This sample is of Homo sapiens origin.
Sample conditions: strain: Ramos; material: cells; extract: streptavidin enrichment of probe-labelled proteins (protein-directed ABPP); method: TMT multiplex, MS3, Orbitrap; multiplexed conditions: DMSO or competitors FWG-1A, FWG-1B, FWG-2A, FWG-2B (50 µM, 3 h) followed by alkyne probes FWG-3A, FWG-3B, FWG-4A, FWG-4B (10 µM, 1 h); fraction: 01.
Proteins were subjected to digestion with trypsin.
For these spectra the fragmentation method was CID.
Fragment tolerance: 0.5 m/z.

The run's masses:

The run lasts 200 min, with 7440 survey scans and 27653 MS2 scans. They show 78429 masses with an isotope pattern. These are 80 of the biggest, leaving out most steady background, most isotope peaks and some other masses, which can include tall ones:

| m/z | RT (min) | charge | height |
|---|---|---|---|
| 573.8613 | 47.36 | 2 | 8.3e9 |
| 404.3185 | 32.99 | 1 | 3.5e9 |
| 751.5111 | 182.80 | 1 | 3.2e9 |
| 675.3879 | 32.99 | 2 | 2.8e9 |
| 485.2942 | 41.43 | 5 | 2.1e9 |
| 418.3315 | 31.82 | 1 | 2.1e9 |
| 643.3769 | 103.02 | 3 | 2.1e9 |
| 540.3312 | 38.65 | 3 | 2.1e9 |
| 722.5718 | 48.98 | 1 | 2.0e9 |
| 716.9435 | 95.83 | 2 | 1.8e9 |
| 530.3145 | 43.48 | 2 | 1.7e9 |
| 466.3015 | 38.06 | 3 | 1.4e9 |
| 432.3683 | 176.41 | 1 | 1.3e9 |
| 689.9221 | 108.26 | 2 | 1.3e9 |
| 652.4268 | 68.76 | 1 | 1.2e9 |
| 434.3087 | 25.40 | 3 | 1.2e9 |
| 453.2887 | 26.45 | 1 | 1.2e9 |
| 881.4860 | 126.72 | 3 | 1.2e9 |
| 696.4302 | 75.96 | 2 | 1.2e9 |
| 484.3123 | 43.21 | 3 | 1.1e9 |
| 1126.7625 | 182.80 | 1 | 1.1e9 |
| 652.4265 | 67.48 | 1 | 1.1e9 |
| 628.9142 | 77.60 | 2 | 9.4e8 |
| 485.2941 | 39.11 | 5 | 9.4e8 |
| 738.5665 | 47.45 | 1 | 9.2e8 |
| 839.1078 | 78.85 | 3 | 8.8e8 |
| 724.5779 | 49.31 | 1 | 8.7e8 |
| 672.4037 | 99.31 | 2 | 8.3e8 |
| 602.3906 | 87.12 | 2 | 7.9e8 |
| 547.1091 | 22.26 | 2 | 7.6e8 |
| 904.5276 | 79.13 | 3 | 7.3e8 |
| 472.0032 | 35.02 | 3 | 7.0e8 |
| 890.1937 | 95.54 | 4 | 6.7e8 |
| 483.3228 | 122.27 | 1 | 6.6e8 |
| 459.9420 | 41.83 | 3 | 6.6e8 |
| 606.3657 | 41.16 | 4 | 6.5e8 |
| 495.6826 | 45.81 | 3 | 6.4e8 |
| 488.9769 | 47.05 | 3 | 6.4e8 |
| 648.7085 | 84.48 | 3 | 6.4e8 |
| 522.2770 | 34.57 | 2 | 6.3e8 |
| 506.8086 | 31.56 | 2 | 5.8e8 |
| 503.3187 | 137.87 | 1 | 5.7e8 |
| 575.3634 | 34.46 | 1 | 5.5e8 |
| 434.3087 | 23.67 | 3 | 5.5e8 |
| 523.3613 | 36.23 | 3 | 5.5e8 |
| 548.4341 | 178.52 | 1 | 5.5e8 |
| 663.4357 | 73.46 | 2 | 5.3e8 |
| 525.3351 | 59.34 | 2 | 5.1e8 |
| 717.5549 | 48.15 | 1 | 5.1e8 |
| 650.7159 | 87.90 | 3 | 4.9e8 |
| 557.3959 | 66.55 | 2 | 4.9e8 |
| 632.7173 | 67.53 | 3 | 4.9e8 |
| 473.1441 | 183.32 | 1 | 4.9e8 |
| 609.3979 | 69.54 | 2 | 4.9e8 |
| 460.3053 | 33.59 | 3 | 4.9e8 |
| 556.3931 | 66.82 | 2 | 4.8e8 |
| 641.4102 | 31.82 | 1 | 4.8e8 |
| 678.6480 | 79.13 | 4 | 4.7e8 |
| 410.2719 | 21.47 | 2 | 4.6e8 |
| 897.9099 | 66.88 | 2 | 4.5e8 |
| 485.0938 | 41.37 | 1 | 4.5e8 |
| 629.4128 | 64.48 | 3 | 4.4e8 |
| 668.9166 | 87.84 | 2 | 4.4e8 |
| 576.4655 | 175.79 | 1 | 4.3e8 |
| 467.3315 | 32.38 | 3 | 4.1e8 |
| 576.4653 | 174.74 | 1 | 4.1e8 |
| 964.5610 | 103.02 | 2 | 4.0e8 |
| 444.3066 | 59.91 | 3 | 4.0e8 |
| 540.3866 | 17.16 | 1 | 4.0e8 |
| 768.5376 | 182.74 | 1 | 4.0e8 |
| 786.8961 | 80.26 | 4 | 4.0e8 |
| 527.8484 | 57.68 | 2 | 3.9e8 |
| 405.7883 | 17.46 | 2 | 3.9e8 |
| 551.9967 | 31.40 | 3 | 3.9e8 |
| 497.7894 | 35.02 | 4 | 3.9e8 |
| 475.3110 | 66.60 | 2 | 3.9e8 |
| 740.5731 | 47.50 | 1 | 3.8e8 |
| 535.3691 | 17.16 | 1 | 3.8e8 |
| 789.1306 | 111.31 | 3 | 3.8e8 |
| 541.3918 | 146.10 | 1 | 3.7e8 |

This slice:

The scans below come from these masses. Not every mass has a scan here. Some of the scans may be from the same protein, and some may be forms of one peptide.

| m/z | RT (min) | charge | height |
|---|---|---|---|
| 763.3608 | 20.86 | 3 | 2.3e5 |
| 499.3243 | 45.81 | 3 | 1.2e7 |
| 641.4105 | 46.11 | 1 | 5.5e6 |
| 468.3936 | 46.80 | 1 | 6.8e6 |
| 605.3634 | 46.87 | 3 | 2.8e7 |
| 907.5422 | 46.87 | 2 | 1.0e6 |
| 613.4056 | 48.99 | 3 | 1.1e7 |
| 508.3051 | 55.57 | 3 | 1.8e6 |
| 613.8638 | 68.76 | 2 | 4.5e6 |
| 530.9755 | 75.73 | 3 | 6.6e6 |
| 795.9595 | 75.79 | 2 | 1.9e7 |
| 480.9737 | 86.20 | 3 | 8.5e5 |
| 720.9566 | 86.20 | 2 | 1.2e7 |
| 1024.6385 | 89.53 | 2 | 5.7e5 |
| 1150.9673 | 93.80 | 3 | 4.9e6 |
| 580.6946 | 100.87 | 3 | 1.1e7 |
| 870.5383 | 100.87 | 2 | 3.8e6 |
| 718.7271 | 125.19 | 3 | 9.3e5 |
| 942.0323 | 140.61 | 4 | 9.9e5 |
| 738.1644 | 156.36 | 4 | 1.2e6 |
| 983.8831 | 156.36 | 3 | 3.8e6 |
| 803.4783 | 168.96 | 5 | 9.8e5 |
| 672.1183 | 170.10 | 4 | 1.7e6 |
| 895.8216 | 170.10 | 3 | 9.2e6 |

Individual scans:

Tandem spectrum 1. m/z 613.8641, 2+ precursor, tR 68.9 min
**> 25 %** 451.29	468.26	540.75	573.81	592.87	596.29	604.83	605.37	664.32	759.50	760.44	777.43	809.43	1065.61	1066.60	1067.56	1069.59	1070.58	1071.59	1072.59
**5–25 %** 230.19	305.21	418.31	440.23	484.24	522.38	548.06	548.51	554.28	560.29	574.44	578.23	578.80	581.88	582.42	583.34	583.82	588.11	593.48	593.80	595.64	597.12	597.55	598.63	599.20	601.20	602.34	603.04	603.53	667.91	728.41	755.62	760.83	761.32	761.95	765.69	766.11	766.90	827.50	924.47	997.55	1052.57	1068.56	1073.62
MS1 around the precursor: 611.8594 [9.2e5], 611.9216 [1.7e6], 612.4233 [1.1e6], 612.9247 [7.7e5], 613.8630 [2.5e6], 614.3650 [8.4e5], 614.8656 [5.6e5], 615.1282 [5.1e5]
Assignment: (+304.21)-YPVLFQR (low)
Protein: A-kinase anchor protein 13 (AKAP13, Q12802), if the peptide is right
Peak assignments:
440.23,a1
468.26,b1
604.83,p-H2O++
664.32,b3
759.50,y6
760.44,y6 iso1
777.43,b4
924.47,b5
1052.57,b6

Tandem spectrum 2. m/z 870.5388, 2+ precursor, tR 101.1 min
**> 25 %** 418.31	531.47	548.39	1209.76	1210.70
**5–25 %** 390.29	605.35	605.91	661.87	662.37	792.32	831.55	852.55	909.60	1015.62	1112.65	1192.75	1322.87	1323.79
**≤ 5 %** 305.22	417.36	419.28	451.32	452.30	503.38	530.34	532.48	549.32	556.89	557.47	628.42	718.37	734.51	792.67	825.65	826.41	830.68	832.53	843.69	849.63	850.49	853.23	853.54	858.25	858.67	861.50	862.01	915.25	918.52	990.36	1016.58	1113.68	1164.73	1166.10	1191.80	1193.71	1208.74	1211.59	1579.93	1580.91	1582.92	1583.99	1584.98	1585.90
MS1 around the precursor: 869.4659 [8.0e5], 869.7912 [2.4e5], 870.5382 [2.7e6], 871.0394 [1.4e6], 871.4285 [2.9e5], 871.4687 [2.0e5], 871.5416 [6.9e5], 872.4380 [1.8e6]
Assignment: (+304.21)-ILPPPSPWPK(+304.21) (high)
Protein: ADP-ribosylation factor-binding protein GGA2 (GGA2, Q9UJY4)
Peak assignments:
390.29,a1
418.31,b1
419.28,b1 iso1
451.32,y1
452.30,y1 iso1
503.38,a2
530.34,y2-H2O
531.47,b2
532.48,b2 iso1
548.39,y2
549.32,y2 iso1
556.89,y7++
605.35,y8++
628.42,b3
661.87,y9++
734.51,y3
831.55,y4
832.53,y4 iso1
861.50,p-H2O++
909.60,b6
1015.62,y6
1016.58,y6 iso1
1112.65,y7
1113.68,y7 iso1
1191.80,y8-H2O
1192.75,b8
1193.71,b8 iso1
1209.76,y8
1210.70,y8 iso1
1322.87,y9
1323.79,y9 iso1

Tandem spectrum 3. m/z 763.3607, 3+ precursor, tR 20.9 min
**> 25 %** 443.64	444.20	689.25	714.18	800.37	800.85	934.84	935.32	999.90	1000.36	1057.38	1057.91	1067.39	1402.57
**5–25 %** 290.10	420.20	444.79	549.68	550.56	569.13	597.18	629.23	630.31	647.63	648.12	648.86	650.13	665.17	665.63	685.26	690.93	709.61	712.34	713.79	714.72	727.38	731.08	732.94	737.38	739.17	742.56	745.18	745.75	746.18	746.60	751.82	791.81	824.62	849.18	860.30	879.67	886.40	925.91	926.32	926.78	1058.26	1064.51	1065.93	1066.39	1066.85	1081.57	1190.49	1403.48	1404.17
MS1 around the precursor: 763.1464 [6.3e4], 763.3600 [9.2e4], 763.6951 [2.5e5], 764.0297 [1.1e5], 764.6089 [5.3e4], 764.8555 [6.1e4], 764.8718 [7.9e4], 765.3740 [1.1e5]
Assignment: (+304.21)-DGPDGNSNEPDTRPLEDR (high)
Protein: A-kinase anchor protein 13 (AKAP13, Q12802)
Peak assignments:
290.10,y2
420.20,b1
443.64,y7++
549.68,y9++
629.23,y5
689.25,b4
714.72,y12++
800.37,y14++
860.30,b6
886.40,y7
925.91,y17-H2O++
934.84,y17++
1000.36,b16++
1057.38,b17++
1081.57,y9-NH3
1190.49,b9
1402.57,b11
1403.48,b11 iso1

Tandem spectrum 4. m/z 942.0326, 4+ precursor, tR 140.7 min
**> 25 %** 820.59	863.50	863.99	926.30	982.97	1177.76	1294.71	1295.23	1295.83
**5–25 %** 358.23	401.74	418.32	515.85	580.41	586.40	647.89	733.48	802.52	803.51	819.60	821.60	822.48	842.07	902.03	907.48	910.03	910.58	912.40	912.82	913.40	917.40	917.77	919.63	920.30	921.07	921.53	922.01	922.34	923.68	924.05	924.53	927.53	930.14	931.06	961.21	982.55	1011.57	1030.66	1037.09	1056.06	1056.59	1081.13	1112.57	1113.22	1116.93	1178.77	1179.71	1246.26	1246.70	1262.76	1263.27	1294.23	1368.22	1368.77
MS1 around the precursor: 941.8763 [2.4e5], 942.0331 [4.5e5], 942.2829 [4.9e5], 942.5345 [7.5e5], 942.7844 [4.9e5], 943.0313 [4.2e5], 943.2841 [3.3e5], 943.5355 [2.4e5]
Assignment: (+304.21)-LPAFSPLM(+15.99)PPAVISQM(+15.99)LLLDNPHK(+304.21)EPIR (fairly high)
Protein: ADP-ribosylation factor-binding protein GGA2 (GGA2, Q9UJY4)
Peak assignments:
418.32,b1
586.40,b3
647.89,y8++
733.48,b4
802.52,b5-H2O
803.51,b5-H2O iso1
820.59,b5
821.60,b5 iso1
863.99,y20+++
912.82,y21+++
982.97,y23+++
1011.57,y24+++
1030.66,b7
1056.06,y15++
1112.57,y16++
1177.76,b8
1246.26,y19++
1295.23,y20++
1368.22,y21++

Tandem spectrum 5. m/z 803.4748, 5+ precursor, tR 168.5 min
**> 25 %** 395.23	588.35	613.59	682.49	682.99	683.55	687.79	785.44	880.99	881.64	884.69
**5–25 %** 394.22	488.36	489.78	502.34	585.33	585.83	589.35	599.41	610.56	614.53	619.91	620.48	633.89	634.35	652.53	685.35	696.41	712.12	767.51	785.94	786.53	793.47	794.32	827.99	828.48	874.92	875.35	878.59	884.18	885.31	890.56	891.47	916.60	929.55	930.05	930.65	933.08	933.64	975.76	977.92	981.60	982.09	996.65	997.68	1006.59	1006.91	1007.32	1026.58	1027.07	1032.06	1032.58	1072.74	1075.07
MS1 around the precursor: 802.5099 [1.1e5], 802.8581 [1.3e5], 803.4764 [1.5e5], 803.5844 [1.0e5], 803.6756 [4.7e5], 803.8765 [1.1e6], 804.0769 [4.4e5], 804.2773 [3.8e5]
Assignment: (+304.21)-AVLPPTLPQPASHFPPPPPPPPLPPPPPPLAPVLLR (fairly high)
Protein: Proline-rich protein 11 (PRR11, Q96HE9)
Peak assignments:
488.36,y9++
585.33,y11++
588.35,b3
589.35,b3 iso1
633.89,y12++
682.49,y13++
685.35,b4
878.59,y8
880.99,b14++
884.69,y17++
929.55,b15++
933.08,y18++
975.76,y9
981.60,y19++
996.65,b7
997.68,b7 iso1
1006.91,y29+++
1026.58,b17++
1072.74,y10
1075.07,b18++

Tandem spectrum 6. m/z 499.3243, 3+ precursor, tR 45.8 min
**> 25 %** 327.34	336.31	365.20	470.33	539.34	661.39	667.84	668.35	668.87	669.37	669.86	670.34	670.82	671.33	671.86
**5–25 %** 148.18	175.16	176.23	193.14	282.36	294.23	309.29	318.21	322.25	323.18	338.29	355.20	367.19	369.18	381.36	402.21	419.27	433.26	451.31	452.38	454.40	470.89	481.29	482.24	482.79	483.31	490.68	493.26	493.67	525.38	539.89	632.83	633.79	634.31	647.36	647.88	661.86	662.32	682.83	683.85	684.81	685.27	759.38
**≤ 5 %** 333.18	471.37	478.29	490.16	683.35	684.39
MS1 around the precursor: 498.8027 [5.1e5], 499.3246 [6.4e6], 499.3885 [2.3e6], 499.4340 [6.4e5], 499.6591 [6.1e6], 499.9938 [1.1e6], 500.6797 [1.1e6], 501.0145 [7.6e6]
Assignment: (+304.21)-QVK(+304.21)PLFR (medium); (+304.21)-QVK(+304.21)LPFR (very low)
These differ by one swap of neighbours.
Protein: Rap guanine nucleotide exchange factor-like 1 (RAPGEFL1, Q9UHV5), if the peptide is right
Peak assignments (best match):
175.16,y1
322.25,y2
433.26,b1
482.79,y5++ or b3++
661.39,b6++

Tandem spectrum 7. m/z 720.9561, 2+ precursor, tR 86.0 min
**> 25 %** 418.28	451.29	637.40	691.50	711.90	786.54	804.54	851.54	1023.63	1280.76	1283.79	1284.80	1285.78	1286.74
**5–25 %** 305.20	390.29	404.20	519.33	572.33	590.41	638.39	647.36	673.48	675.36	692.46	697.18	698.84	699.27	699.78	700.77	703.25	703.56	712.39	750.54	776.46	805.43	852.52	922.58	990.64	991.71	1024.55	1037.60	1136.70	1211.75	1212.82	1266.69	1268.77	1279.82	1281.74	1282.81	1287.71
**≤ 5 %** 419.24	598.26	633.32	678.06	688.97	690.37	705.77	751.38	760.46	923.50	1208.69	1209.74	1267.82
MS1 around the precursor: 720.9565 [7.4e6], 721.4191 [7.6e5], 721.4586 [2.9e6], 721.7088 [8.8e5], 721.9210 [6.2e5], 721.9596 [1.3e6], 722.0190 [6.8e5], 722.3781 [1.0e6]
Assignment: (+304.21)-LTATIWK(+304.21) (high)
Protein: NF-kappa-B-repressing factor (NKRF, O15226)
Peak assignments:
390.29,a1
418.28,b1
419.24,b1 iso1
451.29,y1
519.33,b2
572.33,b3-H2O
590.41,b3
637.40,y2
638.39,y2 iso1
673.48,b4-H2O
691.50,b4
692.46,b4 iso1
711.90,p-H2O++
750.54,y3
751.38,y3 iso1
786.54,b5-H2O
804.54,b5
805.43,b5 iso1
851.54,y4
852.52,y4 iso1
922.58,y5
923.50,y5 iso1
990.64,b6
991.71,b6 iso1
1023.63,y6
1024.55,y6 iso1

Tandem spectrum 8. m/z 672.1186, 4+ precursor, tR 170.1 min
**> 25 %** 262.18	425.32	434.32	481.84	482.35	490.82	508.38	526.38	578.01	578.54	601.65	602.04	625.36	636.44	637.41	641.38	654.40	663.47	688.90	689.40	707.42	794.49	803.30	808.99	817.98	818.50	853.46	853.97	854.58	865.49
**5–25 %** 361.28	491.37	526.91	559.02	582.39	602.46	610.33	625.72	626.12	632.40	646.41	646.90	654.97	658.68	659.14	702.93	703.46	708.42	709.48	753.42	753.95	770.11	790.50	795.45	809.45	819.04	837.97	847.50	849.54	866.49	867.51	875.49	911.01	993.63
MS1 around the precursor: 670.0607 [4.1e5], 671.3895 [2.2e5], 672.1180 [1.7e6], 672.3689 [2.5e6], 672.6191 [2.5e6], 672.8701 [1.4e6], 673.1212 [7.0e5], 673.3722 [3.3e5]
Assignment: (+304.21)-SFAVGTLAETIQGLGAASAQFVSR (high)
Protein: Importin-4 (IPO4, Q8TEX9)
Peak assignments:
262.18,y2
361.28,y3
508.38,y4
582.39,y12++ or a3
610.33,b3
636.44,y5
646.41,y13++
702.93,y14++
707.42,y6
708.42,y6 iso1
709.48,b4
790.50,b13++
794.49,y7
795.45,y7 iso1
817.98,y16++
849.54,b6-H2O
853.46,y17++
865.49,y8
875.49,b15++
911.01,b16++
993.63,y10

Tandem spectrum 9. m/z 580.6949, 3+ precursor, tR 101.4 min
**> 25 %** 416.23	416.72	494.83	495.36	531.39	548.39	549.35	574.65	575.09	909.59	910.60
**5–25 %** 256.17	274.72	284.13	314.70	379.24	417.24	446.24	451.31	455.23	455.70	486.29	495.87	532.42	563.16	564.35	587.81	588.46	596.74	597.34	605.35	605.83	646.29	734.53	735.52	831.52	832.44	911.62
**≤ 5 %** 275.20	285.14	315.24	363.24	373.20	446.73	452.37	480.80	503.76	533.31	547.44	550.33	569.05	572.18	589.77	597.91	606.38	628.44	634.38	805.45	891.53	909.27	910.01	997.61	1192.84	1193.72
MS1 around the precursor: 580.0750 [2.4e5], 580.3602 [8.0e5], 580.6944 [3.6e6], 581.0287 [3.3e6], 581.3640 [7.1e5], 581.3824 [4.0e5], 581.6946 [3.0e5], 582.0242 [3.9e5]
Same neutral mass as scan 2, in a different charge state and at about the same time. The peaks in common include that scan's b3, b6, b8, y1, y2, y3, y4 and y8++.
Assignment: (+304.21)-ILPPPSPWPK(+304.21) (high)
Protein: ADP-ribosylation factor-binding protein GGA2 (GGA2, Q9UJY4)
Peak assignments:
274.72,y2++
416.23,y4++
451.31,y1
452.37,y1 iso1
455.23,b6++
494.83,b7-H2O++
503.76,b7++
531.39,b2
532.42,b2 iso1
548.39,y2
549.35,y2 iso1
575.09,p-H2O+++
587.81,b8-H2O++
597.34,b8++
605.83,y8++
628.44,b3
734.53,y3
831.52,y4
832.44,y4 iso1
891.53,b6-H2O
909.59,b6
997.61,y6-H2O
1192.84,b8
1193.72,b8 iso1

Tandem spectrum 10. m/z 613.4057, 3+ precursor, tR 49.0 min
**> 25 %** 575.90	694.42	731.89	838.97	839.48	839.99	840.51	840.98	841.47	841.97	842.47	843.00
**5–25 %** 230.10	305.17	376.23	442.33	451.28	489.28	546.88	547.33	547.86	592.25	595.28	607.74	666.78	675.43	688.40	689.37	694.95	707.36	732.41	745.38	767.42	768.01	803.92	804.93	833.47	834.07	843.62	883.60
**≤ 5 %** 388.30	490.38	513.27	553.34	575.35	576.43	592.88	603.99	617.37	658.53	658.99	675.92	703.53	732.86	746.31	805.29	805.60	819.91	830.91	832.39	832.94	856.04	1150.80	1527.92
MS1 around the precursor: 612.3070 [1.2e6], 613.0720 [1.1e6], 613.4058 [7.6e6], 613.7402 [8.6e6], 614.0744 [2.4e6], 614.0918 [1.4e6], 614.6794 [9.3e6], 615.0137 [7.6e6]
Assignment: (+304.21)-ALQAGPLK(+304.21)K(+304.21) (high)
Protein: Proline-rich protein 11 (PRR11, Q96HE9)
Peak assignments:
376.23,b1
442.33,y2++
451.28,y1
489.28,b2
490.38,b2 iso1
547.33,y4++
575.90,y5++
617.37,b3
675.43,y7++
688.40,b4
689.37,b4 iso1
694.42,b8++
731.89,y8++
745.38,b5
746.31,b5 iso1
842.47,b6
883.60,y2
1150.80,y5

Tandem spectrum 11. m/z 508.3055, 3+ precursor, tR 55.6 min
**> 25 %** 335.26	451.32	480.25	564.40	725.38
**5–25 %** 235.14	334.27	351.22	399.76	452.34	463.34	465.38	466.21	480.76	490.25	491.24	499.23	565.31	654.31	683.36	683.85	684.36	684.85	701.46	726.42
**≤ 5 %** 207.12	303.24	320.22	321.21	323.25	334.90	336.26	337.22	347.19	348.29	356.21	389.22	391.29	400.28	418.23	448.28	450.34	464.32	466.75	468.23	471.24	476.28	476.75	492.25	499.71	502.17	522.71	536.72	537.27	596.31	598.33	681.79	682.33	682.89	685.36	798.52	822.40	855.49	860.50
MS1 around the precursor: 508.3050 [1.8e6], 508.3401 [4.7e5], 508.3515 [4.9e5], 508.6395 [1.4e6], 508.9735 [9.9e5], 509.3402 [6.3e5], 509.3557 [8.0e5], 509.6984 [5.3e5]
Assignment: (+304.21)-YWAPHIK(+304.21) (high)
Protein: RNA helicase aquarius (AQR, O60306)
Peak assignments:
399.76,y4++
451.32,y1
452.34,y1 iso1
468.23,b1
480.25,b5++
564.40,y2
565.31,y2 iso1
654.31,b2
684.36,y3-NH3
701.46,y3
725.38,b3
726.42,b3 iso1
798.52,y4
822.40,b4

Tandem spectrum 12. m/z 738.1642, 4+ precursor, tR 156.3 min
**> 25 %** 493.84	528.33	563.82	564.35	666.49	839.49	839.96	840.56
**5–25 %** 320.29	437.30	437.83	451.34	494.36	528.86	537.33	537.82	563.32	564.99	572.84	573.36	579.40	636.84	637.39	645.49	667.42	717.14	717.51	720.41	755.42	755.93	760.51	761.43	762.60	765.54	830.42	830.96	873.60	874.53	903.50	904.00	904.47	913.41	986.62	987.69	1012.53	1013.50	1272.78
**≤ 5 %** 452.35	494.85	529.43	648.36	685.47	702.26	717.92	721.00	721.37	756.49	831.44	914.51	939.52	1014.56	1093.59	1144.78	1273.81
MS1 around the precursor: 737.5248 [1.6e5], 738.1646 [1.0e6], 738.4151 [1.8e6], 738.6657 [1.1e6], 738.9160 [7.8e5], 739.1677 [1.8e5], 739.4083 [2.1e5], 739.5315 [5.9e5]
Assignment: (+304.21)-NLLDLLSAQPAPC(+57.02)PLNYVSQK(+304.21) (high)
Protein: ADP-ribosylation factor-binding protein GGA2 (GGA2, Q9UJY4)
Peak assignments:
437.30,b5++
451.34,y1
452.35,y1 iso1
493.84,b6++
537.33,b7++
579.40,y2
645.49,b3
648.36,y3-H2O
666.49,y3
667.42,y3 iso1
685.47,b10++
721.00,b11++
755.42,y10++
760.51,b4
761.43,b4 iso1
765.54,y4
839.49,y12++
873.60,b5
874.53,b5 iso1
903.50,y13++
986.62,b6
987.69,b6 iso1
1144.78,b8
1272.78,b9
1273.81,b9 iso1

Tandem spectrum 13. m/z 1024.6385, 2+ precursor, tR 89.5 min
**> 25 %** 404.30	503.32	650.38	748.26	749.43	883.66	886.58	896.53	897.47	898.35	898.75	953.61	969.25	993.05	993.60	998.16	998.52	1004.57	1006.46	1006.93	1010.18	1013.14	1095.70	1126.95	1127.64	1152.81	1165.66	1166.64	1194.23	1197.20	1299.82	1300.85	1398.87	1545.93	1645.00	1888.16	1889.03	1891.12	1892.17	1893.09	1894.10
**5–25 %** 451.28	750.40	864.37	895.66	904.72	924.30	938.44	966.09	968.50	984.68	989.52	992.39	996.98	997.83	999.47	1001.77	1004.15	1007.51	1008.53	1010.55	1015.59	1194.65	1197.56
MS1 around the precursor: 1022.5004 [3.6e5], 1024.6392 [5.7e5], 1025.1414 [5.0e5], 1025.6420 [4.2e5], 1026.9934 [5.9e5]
Assignment: (+304.21)-VVFVFGPDK(+304.21)K(+304.21) (high)
Protein: Peroxiredoxin-6 (PRDX6, P30041)
Peak assignments:
404.30,b1
451.28,y1
503.32,b2
650.38,b3
749.43,b4
750.40,b4 iso1
883.66,y2
896.53,b5
897.47,b5 iso1
953.61,b6
998.52,y3
999.47,y3 iso1
1015.59,p-H2O++
1095.70,y4
1152.81,y5
1165.66,b8
1166.64,b8 iso1
1299.82,y6
1300.85,y6 iso1
1398.87,y7
1545.93,y8
1645.00,y9

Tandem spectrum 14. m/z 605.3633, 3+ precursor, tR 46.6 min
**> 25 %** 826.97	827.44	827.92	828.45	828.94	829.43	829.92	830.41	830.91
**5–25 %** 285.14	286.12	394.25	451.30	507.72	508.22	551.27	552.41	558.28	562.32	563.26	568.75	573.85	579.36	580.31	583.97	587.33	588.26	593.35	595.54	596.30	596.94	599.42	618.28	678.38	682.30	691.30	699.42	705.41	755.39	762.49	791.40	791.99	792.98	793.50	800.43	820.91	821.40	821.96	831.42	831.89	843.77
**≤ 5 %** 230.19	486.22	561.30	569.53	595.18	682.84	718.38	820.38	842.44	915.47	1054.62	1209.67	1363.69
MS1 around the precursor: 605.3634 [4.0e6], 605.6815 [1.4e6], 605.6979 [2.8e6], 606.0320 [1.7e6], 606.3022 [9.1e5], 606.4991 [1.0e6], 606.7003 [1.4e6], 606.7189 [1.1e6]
Assignment: (+304.21)-GSRPLSSFVQK(+304.21) (fairly high)
Protein: Nuclear envelope pore membrane protein POM 121C (POM121C, A8CG34)
Peak assignments:
451.30,y1
561.30,y2-H2O
562.32,y2-NH3
568.75,b8++
579.36,y2
580.31,y2 iso1
587.33,b3-H2O
596.30,y8-H2O++
599.42,p-H2O+++
618.28,b9++
678.38,y3
682.30,b10++
1209.67,y8
1363.69,b10

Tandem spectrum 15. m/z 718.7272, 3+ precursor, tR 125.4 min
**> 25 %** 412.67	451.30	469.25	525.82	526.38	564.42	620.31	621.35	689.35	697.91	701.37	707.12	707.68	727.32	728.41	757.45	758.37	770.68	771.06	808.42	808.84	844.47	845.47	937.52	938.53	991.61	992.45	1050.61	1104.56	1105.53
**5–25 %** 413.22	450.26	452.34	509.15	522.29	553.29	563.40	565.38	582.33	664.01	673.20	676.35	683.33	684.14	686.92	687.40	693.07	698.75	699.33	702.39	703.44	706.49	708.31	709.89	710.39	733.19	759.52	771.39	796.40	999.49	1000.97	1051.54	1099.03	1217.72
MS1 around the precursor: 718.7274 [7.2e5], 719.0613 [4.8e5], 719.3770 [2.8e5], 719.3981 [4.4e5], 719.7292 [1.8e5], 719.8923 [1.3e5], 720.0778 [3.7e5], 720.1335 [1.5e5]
Assignment: (+304.21)-DSGYPLIIFSHGLGAFR (high)
Protein: Platelet-activating factor acetylhydrolase 2, cytoplasmic (PAFAH2, Q99487)
Peak assignments:
450.26,y4
553.29,y10++
563.40,y5
564.42,b3
565.38,b3 iso1
582.33,b8++
620.31,y6
621.35,y6 iso1
699.33,b10++ or a4
727.32,b4
728.41,b4 iso1
757.45,y7
844.47,y8
845.47,y8 iso1
937.52,b6
938.53,b6 iso1
991.61,y9
992.45,y9 iso1
1050.61,b7
1051.54,b7 iso1
1104.56,y10
1105.53,y10 iso1
1217.72,y11

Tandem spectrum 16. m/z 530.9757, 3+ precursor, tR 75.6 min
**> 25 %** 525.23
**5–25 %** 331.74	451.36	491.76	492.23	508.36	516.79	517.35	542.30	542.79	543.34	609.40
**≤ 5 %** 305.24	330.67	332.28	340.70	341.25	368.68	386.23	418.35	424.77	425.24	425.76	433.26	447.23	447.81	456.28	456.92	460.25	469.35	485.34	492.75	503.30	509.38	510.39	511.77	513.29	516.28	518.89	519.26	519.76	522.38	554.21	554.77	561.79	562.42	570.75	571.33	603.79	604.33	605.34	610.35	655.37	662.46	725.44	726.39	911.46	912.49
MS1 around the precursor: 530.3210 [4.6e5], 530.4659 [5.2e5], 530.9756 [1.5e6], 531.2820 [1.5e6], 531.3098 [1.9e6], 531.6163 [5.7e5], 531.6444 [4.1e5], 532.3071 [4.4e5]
Assignment: (+304.21)-YLGSWATGK(+304.21) (high)
Protein: ADP-ribosylation factor-binding protein GGA2 (GGA2, Q9UJY4)
Peak assignments:
451.36,y1
456.28,b5++
491.76,b6++
508.36,y2
509.38,y2 iso1
525.23,p-H2O+++
542.30,b7++
609.40,y3
610.35,y3 iso1
725.44,b4
726.39,b4 iso1
911.46,b5
912.49,b5 iso1

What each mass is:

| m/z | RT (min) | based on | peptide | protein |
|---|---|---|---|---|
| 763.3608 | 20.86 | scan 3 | (+304.21)-DGPDGNSNEPDTRPLEDR | AKAP13 |
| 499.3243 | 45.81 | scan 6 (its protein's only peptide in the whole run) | (+304.21)-QVK(+304.21)PLFR (uncertain) | RAPGEFL1, if the peptide is right (rests on one peptide) |
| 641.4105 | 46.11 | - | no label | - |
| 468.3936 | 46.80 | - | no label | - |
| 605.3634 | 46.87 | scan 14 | (+304.21)-GSRPLSSFVQK(+304.21) | POM121C |
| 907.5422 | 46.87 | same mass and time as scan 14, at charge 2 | (+304.21)-GSRPLSSFVQK(+304.21) | POM121C |
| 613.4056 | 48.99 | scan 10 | (+304.21)-ALQAGPLK(+304.21)K(+304.21) | PRR11 |
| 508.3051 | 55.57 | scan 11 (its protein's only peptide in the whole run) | (+304.21)-YWAPHIK(+304.21) | AQR (rests on one peptide) |
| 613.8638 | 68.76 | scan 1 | (+304.21)-YPVLFQR (uncertain) | AKAP13, if the peptide is right |
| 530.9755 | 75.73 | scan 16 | (+304.21)-YLGSWATGK(+304.21) | GGA2 |
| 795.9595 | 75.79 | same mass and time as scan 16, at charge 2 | (+304.21)-YLGSWATGK(+304.21) | GGA2 |
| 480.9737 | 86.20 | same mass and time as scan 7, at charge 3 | (+304.21)-LTATIWK(+304.21) | NKRF |
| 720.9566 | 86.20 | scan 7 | (+304.21)-LTATIWK(+304.21) | NKRF |
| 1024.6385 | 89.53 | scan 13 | (+304.21)-VVFVFGPDK(+304.21)K(+304.21) | PRDX6 |
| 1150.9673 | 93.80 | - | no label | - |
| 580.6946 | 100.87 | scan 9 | (+304.21)-ILPPPSPWPK(+304.21) | GGA2 |
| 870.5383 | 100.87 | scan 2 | (+304.21)-ILPPPSPWPK(+304.21) | GGA2 |
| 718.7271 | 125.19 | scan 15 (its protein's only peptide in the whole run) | (+304.21)-DSGYPLIIFSHGLGAFR | PAFAH2 (rests on one peptide) |
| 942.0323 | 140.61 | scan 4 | (+304.21)-LPAFSPLM(+15.99)PPAVISQM(+15.99)LLLDNPHK(+304.21)EPIR | GGA2 |
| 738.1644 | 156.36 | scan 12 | (+304.21)-NLLDLLSAQPAPC(+57.02)PLNYVSQK(+304.21) | GGA2 |
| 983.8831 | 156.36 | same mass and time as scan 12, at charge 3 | (+304.21)-NLLDLLSAQPAPC(+57.02)PLNYVSQK(+304.21) | GGA2 |
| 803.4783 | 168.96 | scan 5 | (+304.21)-AVLPPTLPQPASHFPPPPPPPPLPPPPPPLAPVLLR | PRR11 |
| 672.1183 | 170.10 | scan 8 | (+304.21)-SFAVGTLAETIQGLGAASAQFVSR | IPO4 |
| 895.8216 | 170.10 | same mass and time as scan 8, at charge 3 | (+304.21)-SFAVGTLAETIQGLGAASAQFVSR | IPO4 |

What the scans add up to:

- Scans 2, 4, 9, 12 and 16: 4 peptides of ADP-ribosylation factor-binding protein GGA2 (GGA2, Q9UJY4). These scans cover residues 118-126, 172-181, 417-437 and 554-581 of its 613 residues.
- Scans 5 and 10: 2 peptides of Proline-rich protein 11 (PRR11, Q96HE9). These scans cover residues 171-206 and 213-221 of its 360 residues.